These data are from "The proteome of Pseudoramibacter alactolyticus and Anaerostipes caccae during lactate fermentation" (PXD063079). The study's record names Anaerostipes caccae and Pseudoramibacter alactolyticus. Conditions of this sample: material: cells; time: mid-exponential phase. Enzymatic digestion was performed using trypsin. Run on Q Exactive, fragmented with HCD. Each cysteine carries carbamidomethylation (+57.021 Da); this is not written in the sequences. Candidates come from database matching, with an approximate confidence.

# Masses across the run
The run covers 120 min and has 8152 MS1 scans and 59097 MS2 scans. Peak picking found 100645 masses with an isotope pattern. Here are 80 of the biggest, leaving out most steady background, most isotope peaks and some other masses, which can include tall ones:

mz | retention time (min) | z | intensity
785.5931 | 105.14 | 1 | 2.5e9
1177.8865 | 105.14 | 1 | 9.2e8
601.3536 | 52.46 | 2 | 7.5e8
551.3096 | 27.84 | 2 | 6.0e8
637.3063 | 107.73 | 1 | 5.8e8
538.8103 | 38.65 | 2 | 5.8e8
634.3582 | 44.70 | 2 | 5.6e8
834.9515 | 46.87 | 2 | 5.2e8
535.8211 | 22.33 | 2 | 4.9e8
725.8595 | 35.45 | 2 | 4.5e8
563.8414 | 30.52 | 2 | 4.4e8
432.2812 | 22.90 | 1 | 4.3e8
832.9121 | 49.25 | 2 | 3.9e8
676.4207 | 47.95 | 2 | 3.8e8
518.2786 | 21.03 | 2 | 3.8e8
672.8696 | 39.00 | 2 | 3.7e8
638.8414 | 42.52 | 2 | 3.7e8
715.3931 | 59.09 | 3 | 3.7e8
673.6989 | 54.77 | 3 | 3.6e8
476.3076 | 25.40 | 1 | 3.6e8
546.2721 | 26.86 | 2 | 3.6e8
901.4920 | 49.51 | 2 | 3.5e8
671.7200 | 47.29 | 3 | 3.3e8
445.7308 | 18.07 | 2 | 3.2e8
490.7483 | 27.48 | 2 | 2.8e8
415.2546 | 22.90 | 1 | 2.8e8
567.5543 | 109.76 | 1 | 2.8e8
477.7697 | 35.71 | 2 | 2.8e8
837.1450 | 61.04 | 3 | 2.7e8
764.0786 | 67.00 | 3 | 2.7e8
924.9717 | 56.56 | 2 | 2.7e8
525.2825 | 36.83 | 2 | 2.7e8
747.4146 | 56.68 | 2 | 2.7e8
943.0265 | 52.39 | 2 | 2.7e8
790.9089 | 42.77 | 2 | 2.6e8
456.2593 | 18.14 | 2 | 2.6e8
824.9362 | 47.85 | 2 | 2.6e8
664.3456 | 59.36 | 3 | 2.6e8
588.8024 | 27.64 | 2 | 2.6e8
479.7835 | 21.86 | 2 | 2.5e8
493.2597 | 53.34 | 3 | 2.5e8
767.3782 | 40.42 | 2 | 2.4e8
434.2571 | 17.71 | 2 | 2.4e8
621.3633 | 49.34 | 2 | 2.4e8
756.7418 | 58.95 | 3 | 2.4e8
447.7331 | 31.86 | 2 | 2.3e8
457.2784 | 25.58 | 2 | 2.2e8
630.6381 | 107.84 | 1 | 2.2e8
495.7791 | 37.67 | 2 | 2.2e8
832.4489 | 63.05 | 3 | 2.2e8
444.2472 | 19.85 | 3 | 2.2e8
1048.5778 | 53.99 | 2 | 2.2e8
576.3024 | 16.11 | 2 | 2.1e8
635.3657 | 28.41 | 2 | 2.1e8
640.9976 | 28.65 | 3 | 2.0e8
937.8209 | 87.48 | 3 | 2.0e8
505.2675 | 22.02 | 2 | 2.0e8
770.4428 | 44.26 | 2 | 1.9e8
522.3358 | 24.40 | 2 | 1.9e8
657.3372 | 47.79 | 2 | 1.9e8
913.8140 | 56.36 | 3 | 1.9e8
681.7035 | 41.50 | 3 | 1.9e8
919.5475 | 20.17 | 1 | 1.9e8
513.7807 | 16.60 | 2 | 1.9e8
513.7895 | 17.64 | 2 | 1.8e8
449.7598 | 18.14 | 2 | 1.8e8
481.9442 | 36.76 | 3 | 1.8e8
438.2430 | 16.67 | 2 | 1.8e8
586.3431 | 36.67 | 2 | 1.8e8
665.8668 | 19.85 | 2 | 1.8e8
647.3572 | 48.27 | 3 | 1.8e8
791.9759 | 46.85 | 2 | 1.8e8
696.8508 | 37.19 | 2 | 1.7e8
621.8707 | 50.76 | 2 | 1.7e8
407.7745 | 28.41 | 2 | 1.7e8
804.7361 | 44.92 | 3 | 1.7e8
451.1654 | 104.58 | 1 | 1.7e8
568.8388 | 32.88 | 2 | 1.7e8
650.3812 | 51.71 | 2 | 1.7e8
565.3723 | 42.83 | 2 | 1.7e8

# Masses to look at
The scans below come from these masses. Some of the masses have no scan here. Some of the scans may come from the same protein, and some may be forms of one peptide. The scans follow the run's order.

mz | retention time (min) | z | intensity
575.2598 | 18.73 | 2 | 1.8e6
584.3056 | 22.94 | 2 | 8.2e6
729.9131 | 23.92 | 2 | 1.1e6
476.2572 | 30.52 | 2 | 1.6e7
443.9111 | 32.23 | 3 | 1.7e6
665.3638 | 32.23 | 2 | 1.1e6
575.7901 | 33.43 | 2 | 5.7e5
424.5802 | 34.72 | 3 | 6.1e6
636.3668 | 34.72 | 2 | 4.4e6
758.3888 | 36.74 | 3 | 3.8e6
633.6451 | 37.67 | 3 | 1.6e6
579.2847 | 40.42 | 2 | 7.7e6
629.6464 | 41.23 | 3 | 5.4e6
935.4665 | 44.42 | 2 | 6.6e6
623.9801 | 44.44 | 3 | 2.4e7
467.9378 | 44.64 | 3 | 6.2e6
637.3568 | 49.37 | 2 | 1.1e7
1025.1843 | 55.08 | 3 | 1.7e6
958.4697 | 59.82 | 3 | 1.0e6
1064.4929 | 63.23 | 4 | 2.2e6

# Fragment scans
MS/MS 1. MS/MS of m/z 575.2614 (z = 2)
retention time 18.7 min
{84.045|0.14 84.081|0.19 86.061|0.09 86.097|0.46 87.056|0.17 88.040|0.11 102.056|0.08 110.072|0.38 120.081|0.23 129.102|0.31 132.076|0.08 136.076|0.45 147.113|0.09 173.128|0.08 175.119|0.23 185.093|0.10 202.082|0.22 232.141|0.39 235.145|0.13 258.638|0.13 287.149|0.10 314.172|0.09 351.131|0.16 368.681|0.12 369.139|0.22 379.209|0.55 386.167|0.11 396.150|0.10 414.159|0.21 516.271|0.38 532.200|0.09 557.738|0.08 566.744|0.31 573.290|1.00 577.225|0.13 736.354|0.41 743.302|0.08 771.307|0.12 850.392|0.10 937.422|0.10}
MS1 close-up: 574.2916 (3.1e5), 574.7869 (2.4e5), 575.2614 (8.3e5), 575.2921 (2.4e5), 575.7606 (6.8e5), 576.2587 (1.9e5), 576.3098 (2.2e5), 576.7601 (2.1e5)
Likeliest peptide: [-17.0265]-QTSNYGHFGR
Assignment confidence: 99%
From: S-adenosylmethionine synthase (metK, B0MHW8, Anaerostipes caccae)
Marked peaks: 84.045 -> a1, 87.056 -> imm(N), 110.072 -> imm(H), 120.081 -> imm(F), 136.076 -> imm(Y), 175.119 -> y1, 185.093 -> a2, 202.082 -> int. SN, 232.141 -> y2, 287.149 -> y5++, 368.681 -> y6++, 379.209 -> y3, 386.167 -> a4, 396.150 -> b4-H2O, 414.159 -> b4, 516.271 -> y4, 566.744 -> prec-NH3++, 573.290 -> y5, 577.225 -> b5, 736.354 -> y6, 771.307 -> b7, 850.392 -> y7, 937.422 -> y8

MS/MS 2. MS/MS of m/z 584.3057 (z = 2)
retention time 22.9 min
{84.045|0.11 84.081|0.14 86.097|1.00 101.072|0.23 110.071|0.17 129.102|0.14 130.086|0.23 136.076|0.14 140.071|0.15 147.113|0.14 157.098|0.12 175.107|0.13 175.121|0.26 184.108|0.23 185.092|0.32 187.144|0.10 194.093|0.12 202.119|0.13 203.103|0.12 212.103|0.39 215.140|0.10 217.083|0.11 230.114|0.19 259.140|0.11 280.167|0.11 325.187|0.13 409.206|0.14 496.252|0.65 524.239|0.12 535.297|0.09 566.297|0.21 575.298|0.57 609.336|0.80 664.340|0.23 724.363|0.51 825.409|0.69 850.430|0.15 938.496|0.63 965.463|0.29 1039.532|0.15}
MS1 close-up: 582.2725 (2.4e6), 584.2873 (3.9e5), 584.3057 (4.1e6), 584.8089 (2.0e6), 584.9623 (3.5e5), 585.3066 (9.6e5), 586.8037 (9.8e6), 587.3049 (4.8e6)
Likeliest peptide: QTLTDIGYTR
Assignment confidence: 99%
From: S-adenosylmethionine synthase (metK, B0MHW8, Anaerostipes caccae)
Marked peaks: 84.045 -> imm(Q-NH3), 86.097 -> imm(L/I), 101.072 -> a1, 136.076 -> imm(Y), 175.121 -> y1, 187.144 -> int. TL-CO, 202.119 -> a2, 212.103 -> b2-H2O, 215.140 -> int. TL, 217.083 -> int. TD, 230.114 -> b2, 259.140 -> y2-NH3, 325.187 -> b3-H2O, 496.252 -> y4, 575.298 -> prec-H2O++, 609.336 -> y5, 724.363 -> y6, 825.409 -> y7, 938.496 -> y8

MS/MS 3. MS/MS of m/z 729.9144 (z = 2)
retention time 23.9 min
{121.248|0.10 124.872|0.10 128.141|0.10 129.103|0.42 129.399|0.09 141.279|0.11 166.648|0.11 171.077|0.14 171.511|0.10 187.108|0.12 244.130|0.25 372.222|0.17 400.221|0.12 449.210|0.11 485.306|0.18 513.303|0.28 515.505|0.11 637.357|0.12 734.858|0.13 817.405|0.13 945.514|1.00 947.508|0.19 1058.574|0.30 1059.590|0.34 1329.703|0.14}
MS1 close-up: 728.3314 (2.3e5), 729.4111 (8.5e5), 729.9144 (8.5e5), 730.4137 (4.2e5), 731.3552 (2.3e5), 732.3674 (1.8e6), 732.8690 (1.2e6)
Likeliest peptide: KDGVLPYLRPDGK with an M+1 precursor
Assignment confidence: 80%
From: S-adenosylmethionine synthase (metK, B0MHW8, Anaerostipes caccae), if the peptide is right
Marked peaks: 129.103 -> y1-H2O, 187.108 -> y2-NH3, 244.130 -> b2, 372.222 -> a4, 400.221 -> b4, 485.306 -> a5, 513.303 -> b5, 945.514 -> y8, 1329.703 -> y12

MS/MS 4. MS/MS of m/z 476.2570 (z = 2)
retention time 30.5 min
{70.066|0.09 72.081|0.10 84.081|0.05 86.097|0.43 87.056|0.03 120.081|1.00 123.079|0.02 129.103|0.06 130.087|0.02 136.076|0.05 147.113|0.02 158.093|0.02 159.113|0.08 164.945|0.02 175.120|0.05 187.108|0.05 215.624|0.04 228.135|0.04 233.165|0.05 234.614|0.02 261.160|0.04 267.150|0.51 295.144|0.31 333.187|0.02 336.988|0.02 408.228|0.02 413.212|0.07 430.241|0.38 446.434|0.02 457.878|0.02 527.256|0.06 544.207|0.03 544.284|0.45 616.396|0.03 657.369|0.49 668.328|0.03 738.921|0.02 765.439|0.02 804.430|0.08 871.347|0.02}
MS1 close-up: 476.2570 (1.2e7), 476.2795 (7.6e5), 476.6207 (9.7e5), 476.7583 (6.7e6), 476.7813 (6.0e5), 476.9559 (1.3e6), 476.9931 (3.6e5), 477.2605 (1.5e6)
Likeliest peptide: FFINPTGR
Assignment confidence: 99%
From: S-adenosylmethionine synthase (metK, B0MHW8, Anaerostipes caccae)
Marked peaks: 70.066 -> imm(P), 86.097 -> imm(L/I), 87.056 -> imm(N), 120.081 -> imm(F), 158.093 -> y1-NH3, 175.120 -> y1, 215.624 -> y4++, 228.135 -> int. IN, 233.165 -> int. FI-CO, 261.160 -> int. FI, 267.150 -> a2, 295.144 -> b2, 333.187 -> y3, 408.228 -> b3, 413.212 -> y4-NH3, 430.241 -> y4, 527.256 -> y5-NH3, 544.284 -> y5, 657.369 -> y6, 804.430 -> y7

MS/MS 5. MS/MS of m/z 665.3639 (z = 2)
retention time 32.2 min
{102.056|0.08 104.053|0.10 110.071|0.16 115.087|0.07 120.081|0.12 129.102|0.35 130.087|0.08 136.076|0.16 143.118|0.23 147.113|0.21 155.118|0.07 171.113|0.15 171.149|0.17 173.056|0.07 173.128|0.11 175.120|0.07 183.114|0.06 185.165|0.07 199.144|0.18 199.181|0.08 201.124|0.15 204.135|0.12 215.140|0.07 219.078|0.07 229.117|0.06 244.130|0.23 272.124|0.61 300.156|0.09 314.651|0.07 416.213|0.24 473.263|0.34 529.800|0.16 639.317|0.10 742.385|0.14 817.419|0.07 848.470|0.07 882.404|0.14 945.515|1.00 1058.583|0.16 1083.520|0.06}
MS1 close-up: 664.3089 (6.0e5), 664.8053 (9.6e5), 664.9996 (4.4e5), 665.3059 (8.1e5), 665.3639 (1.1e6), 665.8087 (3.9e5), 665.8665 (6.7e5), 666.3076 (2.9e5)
Likeliest peptide: DGVLPYLRPDGK
Assignment confidence: 99%
From: S-adenosylmethionine synthase (metK, B0MHW8, Anaerostipes caccae)
Marked peaks: 129.102 -> y1-H2O, 130.087 -> y1-NH3, 136.076 -> imm(Y), 147.113 -> y1, 173.056 -> b2, 204.135 -> y2, 244.130 -> a3, 272.124 -> b3, 416.213 -> y4, 473.263 -> y8++, 529.800 -> y9++, 742.385 -> int. PYLRPD, 848.470 -> y7, 945.515 -> y8

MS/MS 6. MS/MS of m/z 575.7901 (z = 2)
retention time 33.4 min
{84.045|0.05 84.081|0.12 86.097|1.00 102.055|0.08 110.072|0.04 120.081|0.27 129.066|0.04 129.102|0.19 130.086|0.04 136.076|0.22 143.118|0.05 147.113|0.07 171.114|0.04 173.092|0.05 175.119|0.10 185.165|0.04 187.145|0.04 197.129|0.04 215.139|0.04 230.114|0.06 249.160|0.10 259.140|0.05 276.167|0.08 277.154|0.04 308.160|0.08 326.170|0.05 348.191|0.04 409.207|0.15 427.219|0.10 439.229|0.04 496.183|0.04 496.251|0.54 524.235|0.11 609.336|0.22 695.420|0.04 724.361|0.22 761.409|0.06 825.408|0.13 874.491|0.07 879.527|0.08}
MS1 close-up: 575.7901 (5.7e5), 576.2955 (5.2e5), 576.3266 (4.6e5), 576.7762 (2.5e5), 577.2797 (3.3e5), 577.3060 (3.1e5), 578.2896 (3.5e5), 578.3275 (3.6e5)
Compared with scan 2, the neutral mass is about 17.03 Da lighter. The peaks in common include that scan's y1, y4, y5, y6 and y7.
Likeliest peptide: [-17.0265]-QTLTDIGYTR
Assignment confidence: 99%
From: S-adenosylmethionine synthase (metK, B0MHW8, Anaerostipes caccae)
Marked peaks: 84.045 -> a1, 86.097 -> imm(L/I), 136.076 -> imm(Y), 143.118 -> int. IG-CO, 171.114 -> int. IG, 175.119 -> y1, 187.145 -> int. TL-CO, 197.129 -> int. TL-H2O, 215.139 -> int. TL, 259.140 -> y2-NH3, 276.167 -> y2, 308.160 -> b3-H2O, 326.170 -> b3, 409.207 -> b4-H2O, 427.219 -> b4, 439.229 -> y3, 496.251 -> y4, 524.235 -> b5-H2O, 609.336 -> y5, 724.361 -> y6, 825.408 -> y7

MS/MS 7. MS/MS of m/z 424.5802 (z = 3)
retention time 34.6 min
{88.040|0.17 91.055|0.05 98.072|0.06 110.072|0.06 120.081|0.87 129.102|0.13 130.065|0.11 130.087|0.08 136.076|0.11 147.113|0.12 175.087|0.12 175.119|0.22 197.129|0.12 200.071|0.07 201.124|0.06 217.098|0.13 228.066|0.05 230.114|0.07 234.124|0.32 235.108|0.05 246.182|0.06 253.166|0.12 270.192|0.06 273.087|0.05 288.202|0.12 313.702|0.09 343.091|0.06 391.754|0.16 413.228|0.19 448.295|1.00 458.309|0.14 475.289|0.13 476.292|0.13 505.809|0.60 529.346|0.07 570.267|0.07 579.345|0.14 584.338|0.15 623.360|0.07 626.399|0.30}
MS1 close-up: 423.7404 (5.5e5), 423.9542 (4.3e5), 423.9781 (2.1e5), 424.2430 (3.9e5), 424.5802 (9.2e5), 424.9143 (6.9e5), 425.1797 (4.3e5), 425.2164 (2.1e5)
Likeliest peptide: NFDLRPAGIIR
Assignment confidence: 99%
From: S-adenosylmethionine synthase (metK, B0MHW8, Anaerostipes caccae)
Marked peaks: 88.040 -> imm(D), 120.081 -> imm(F), 175.119 -> y1, 234.124 -> a2, 270.192 -> y2-H2O, 288.202 -> y2, 313.702 -> y6++, 391.754 -> y7++, 448.295 -> y8++, 458.309 -> y4, 505.809 -> y9++, 529.346 -> y5, 579.345 -> y10++, 626.399 -> y6

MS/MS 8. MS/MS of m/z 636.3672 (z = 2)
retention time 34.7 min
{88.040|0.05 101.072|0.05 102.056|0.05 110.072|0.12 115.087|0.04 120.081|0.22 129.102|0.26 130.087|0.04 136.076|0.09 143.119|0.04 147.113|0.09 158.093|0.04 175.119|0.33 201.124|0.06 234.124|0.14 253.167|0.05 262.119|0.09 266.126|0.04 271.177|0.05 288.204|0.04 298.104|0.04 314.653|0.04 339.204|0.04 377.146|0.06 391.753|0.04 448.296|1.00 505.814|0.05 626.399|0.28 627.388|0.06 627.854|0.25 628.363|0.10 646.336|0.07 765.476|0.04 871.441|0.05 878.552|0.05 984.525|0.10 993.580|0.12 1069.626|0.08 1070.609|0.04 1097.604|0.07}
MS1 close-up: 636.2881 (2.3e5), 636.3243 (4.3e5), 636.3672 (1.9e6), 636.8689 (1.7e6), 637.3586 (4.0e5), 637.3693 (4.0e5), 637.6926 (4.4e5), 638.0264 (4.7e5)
Same neutral mass as scan 7, at another charge and at about the same time. The peaks in common include scan 7's y1, y2, y6, y7++, y8++ and y9++.
Likeliest peptide: NFDLRPAGIIR
Assignment confidence: 99%
From: S-adenosylmethionine synthase (metK, B0MHW8, Anaerostipes caccae)
Marked peaks: 88.040 -> imm(D), 120.081 -> imm(F), 158.093 -> y1-NH3, 175.119 -> y1, 234.124 -> a2, 262.119 -> b2, 271.177 -> y2-NH3, 288.204 -> y2, 339.204 -> int. PAGI, 377.146 -> b3, 391.753 -> y7++, 448.296 -> y8++, 505.814 -> y9++, 626.399 -> y6, 627.854 -> prec-NH3++, 646.336 -> b5, 765.476 -> y7-NH3, 871.441 -> b8, 878.552 -> y8-NH3, 984.525 -> b9, 993.580 -> y9-NH3, 1097.604 -> b10

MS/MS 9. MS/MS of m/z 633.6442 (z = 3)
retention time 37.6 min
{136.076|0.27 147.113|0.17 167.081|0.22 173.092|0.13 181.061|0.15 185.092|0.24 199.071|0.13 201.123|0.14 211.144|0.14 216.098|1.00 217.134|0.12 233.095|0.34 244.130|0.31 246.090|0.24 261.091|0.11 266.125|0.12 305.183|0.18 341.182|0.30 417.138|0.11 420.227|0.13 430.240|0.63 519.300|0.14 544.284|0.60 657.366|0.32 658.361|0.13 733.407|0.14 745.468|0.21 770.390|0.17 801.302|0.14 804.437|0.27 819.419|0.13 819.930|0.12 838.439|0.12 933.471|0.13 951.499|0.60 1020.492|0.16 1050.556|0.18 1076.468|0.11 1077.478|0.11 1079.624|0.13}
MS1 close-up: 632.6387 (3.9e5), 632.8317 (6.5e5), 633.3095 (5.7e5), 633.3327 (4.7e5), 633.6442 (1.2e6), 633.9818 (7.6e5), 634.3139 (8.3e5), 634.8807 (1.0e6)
Likeliest peptide: EMVDDQTKFFINPTGR with an M+1 precursor
Assignment confidence: 90%
From: S-adenosylmethionine synthase (metK, B0MHW8, Anaerostipes caccae)
Marked peaks: 233.095 -> a2, 261.091 -> b2, 430.240 -> y4, 544.284 -> y5, 657.366 -> y6, 801.302 -> b7-H2O, 804.437 -> y7, 819.419 -> y14++, 951.499 -> y8, 1076.468 -> b9-H2O, 1077.478 -> b9-H2O 13C

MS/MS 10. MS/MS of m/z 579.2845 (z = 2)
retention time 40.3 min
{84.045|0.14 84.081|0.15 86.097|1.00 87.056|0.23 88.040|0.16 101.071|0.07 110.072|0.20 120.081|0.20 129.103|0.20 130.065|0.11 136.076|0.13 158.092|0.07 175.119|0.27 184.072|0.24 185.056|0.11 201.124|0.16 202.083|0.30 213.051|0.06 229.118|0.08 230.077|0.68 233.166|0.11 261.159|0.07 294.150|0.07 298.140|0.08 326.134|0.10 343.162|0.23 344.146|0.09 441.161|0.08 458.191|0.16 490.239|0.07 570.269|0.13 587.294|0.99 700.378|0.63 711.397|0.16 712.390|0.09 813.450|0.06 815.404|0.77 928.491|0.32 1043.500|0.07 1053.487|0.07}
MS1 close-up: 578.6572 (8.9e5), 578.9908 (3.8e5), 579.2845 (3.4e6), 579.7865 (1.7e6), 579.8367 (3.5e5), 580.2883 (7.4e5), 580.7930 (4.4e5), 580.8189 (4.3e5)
Likeliest peptide: NDLDLPWER
Assignment confidence: 99%
From: S-adenosylmethionine synthase (metK, B0MHW8, Anaerostipes caccae)
Marked peaks: 84.045 -> imm(E-H2O), 86.097 -> imm(L/I), 87.056 -> a1, 88.040 -> imm(D), 158.092 -> y1-NH3, 175.119 -> y1, 201.124 -> int. DL-CO, 202.083 -> a2, 213.051 -> b2-NH3, 229.118 -> int. DL, 230.077 -> b2, 294.150 -> y4++, 326.134 -> b3-NH3, 343.162 -> b3, 344.146 -> int. DLD, 441.161 -> b4-NH3, 458.191 -> b4, 490.239 -> y3, 587.294 -> y4, 700.378 -> y5, 815.404 -> y6, 928.491 -> y7

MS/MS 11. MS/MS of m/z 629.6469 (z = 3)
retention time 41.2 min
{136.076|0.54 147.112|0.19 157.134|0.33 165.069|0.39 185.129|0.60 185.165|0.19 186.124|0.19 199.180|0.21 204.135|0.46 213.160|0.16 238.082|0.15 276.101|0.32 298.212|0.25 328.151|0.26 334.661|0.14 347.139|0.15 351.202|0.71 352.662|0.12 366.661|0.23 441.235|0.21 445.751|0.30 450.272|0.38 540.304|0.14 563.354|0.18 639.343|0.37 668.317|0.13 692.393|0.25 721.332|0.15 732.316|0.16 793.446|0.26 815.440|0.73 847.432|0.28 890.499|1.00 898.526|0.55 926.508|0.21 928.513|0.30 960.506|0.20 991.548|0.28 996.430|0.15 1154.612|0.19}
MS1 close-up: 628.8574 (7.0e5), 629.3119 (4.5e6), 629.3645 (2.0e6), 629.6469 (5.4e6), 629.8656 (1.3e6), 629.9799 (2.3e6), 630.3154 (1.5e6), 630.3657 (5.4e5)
Likeliest peptide: M[+15.9949]QAFTHYTPTEIVFGK with an M+1 precursor
Assignment confidence: 99%
From: Alcohol dehydrogenase, iron-dependent (ANACAC_01728, B0MDT5, Anaerostipes caccae)
Marked peaks: 136.076 -> imm(Y), 147.112 -> y1, 185.165 -> int. IV-CO, 186.124 -> y2-H2O, 204.135 -> y2, 213.160 -> int. IV, 276.101 -> b2, 328.151 -> int. PTE, 347.139 -> b3, 351.202 -> y3, 366.661 -> b6++, 441.235 -> int. PTEI, 445.751 -> y8++, 450.272 -> y4, 540.304 -> int. PTEIV, 563.354 -> y5, 668.317 -> b6-CH4SO, 692.393 -> y6, 732.316 -> b6, 793.446 -> y7, 890.499 -> y8, 991.548 -> y9, 996.430 -> b8, 1154.612 -> y10

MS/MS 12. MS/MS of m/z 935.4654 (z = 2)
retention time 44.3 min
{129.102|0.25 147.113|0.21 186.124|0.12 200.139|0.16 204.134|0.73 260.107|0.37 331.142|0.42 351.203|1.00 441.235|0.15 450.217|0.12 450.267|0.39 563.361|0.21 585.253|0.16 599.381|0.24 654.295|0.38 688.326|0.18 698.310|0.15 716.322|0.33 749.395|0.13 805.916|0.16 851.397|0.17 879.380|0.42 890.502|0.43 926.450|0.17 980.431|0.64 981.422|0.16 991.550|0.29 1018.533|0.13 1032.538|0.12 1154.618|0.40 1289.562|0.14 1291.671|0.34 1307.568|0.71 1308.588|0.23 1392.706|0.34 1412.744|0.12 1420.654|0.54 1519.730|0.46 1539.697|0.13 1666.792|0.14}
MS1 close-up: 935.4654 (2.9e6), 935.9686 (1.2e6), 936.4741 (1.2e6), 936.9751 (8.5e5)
Likeliest peptide: MQAFTHYTPTEIVFGK
Assignment confidence: 99%
From: Alcohol dehydrogenase, iron-dependent (ANACAC_01728, B0MDT5, Anaerostipes caccae)
Marked peaks: 129.102 -> y1-H2O, 147.113 -> y1, 186.124 -> y2-H2O, 204.134 -> y2, 260.107 -> b2, 331.142 -> b3, 351.203 -> y3, 441.235 -> int. PTEI, 450.267 -> y4, 563.361 -> y5, 654.295 -> b11++, 688.326 -> a6, 698.310 -> b6-H2O, 716.322 -> b6, 805.916 -> y14++, 879.380 -> b7, 890.502 -> y8, 926.450 -> prec-H2O++, 980.431 -> b8, 991.550 -> y9, 1154.618 -> y10, 1289.562 -> b11-H2O, 1291.671 -> y11, 1307.568 -> b11, 1392.706 -> y12, 1420.654 -> b12, 1519.730 -> b13, 1666.792 -> b14

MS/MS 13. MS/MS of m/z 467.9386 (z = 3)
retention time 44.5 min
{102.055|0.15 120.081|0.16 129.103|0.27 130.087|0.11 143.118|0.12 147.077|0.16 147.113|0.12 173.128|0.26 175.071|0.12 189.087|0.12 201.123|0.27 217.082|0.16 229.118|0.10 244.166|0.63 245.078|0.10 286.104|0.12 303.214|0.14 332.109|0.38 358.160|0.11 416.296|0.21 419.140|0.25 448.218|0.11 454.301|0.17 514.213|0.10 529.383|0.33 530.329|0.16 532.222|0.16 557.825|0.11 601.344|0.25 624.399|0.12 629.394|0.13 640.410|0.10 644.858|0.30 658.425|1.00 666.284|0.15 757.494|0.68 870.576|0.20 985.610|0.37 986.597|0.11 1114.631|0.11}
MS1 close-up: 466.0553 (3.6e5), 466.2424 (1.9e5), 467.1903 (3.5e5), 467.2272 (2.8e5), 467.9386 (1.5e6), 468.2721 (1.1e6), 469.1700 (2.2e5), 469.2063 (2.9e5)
Likeliest peptide: ISSEDLVELIRK
Assignment confidence: 99%
From: S-adenosylmethionine synthase (metK, B0MHW8, Anaerostipes caccae)
Marked peaks: 102.055 -> imm(E), 129.103 -> y1-H2O, 130.087 -> y1-NH3, 147.077 -> int. SS-CO, 147.113 -> y1, 173.128 -> a2, 175.071 -> int. SS, 189.087 -> int. SE-CO, 201.123 -> b2, 217.082 -> int. SE, 229.118 -> int. DL, 245.078 -> int. ED, 303.214 -> y2, 332.109 -> int. SED, 358.160 -> int. EDL, 416.296 -> y3, 419.140 -> int. SSED, 514.213 -> b5-H2O, 529.383 -> y4, 532.222 -> b5, 557.825 -> y9++, 601.344 -> y10++, 640.410 -> y5-H2O, 644.858 -> y11++, 658.425 -> y5, 757.494 -> y6, 870.576 -> y7, 985.610 -> y8, 1114.631 -> y9

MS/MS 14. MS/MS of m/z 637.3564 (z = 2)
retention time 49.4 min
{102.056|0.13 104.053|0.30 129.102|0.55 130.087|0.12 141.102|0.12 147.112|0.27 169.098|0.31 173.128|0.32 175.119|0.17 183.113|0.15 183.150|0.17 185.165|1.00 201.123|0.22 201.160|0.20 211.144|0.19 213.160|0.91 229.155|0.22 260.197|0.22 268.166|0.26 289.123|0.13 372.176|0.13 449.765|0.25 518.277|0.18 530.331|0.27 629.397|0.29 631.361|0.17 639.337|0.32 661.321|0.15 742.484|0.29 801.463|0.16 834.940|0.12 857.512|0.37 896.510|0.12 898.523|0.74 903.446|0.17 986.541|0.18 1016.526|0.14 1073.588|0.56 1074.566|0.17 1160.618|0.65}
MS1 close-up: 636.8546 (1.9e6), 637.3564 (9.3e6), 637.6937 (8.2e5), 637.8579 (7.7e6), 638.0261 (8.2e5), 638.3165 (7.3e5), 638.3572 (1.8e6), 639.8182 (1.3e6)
Against scan 13, this peptide measures about 128.10 Da lighter. The peaks in common include that scan's b2. Moved by the same mass: scan 13's y2 to 175.119 (y1 here), y5 to 530.331 (y4 here), y6 to 629.397 (y5 here), y7 to 742.484 (y6 here), y8 to 857.512 (y7 here).
Likeliest peptide: ISSEDLVELIR
Assignment confidence: 99%
From: S-adenosylmethionine synthase (metK, B0MHW8, Anaerostipes caccae)
Marked peaks: 102.056 -> imm(E), 173.128 -> a2, 175.119 -> y1, 183.113 -> b2-H2O, 201.123 -> b2, 530.331 -> y4, 629.397 -> y5, 742.484 -> y6, 857.512 -> y7, 986.541 -> y8, 1073.588 -> y9, 1160.618 -> y10

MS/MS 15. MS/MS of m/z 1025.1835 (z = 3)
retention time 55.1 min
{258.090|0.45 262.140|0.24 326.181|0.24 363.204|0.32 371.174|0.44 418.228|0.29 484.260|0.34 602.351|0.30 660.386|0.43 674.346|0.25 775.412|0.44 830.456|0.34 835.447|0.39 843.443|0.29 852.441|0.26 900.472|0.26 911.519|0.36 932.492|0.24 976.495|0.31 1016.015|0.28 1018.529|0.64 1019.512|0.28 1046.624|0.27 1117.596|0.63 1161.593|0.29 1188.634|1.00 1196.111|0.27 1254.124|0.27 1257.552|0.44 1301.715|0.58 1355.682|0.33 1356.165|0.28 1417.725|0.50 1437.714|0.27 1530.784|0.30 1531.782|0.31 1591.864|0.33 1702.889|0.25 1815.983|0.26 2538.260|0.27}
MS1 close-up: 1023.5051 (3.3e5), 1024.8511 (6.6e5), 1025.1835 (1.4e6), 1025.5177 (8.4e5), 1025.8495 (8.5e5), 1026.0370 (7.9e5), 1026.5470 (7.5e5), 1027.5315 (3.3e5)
Likeliest peptide: AKYGFDASTCGVITAIDEQSKDIALGVDK with an M+1 precursor
Assignment confidence: 90%
From: S-adenosylmethionine synthase (metK, B0MHW8, Anaerostipes caccae)
Marked peaks: 262.140 -> y2, 363.204 -> b3, 418.228 -> y4, 602.351 -> y6, 830.456 -> y8, 843.443 -> y16-NH3++, 1196.111 -> y23++, 1257.552 -> b12, 1355.682 -> y26++, 1417.725 -> y13, 1530.784 -> y14, 1531.782 -> y14 13C, 1702.889 -> y16, 1815.983 -> y17

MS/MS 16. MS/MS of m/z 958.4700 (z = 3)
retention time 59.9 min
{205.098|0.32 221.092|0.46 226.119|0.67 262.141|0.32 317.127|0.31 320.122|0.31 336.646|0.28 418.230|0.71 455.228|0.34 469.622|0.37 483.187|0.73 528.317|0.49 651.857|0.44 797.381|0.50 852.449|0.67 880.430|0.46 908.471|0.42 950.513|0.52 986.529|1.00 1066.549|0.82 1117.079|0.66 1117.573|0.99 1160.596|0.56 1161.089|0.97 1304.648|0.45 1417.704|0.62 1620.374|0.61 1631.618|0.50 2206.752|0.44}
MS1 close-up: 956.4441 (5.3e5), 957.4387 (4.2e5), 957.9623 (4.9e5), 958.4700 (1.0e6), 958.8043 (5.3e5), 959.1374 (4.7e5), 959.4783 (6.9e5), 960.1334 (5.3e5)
Likeliest peptide: YGFDASTCGVITAIDEQSKDIALGVDK
Assignment confidence: 90%
From: S-adenosylmethionine synthase (metK, B0MHW8, Anaerostipes caccae)
Marked peaks: 205.098 -> int. GF, 221.092 -> b2, 262.141 -> y2, 317.127 -> int. CGV, 320.122 -> int. GFD, 418.230 -> y4, 483.187 -> b4, 651.857 -> y12++, 908.471 -> y17++, 986.529 -> y19++, 1066.549 -> y20++, 1117.079 -> y21++, 1117.573 -> y21++ 13C, 1160.596 -> y22++, 1161.089 -> y22++ 13C, 1417.704 -> y13

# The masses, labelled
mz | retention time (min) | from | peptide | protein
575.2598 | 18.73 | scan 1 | [-17.0265]-QTSNYGHFGR | metK
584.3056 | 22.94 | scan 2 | QTLTDIGYTR | metK
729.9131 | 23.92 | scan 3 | KDGVLPYLRPDGK with an M+1 precursor (uncertain) | metK, if the peptide is right
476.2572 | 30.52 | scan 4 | FFINPTGR | metK
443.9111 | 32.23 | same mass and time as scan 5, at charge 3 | DGVLPYLRPDGK | metK
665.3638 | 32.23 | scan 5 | DGVLPYLRPDGK | metK
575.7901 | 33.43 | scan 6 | [-17.0265]-QTLTDIGYTR | metK
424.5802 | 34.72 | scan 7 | NFDLRPAGIIR | metK
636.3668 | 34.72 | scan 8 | NFDLRPAGIIR | metK
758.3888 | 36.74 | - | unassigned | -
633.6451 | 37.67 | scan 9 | EMVDDQTKFFINPTGR with an M+1 precursor | metK
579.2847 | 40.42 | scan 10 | NDLDLPWER | metK
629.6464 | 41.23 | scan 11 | M[+15.9949]QAFTHYTPTEIVFGK with an M+1 precursor | Alcohol dehydrogenase, iron-dependent (B0MDT5)
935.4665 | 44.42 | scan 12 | MQAFTHYTPTEIVFGK | Alcohol dehydrogenase, iron-dependent (B0MDT5)
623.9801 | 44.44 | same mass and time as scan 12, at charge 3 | MQAFTHYTPTEIVFGK | Alcohol dehydrogenase, iron-dependent (B0MDT5)
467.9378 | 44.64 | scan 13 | ISSEDLVELIRK | metK
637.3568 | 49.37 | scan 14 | ISSEDLVELIR | metK
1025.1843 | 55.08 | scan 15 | AKYGFDASTCGVITAIDEQSKDIALGVDK with an M+1 precursor | metK
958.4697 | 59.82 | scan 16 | YGFDASTCGVITAIDEQSKDIALGVDK | metK
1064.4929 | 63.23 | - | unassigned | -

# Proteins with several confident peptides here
- Scans 1, 2, 4, 5, 6, 7, 8, 9, 10, 13, 14, 15 and 16: 11 peptides of S-adenosylmethionine synthase (metK, B0MHW8, Anaerostipes caccae). These scans cover residues 81-119, 176-187, 237-252, 343-365 and 376-394 of its 406 residues. Scan 3 may belong here too.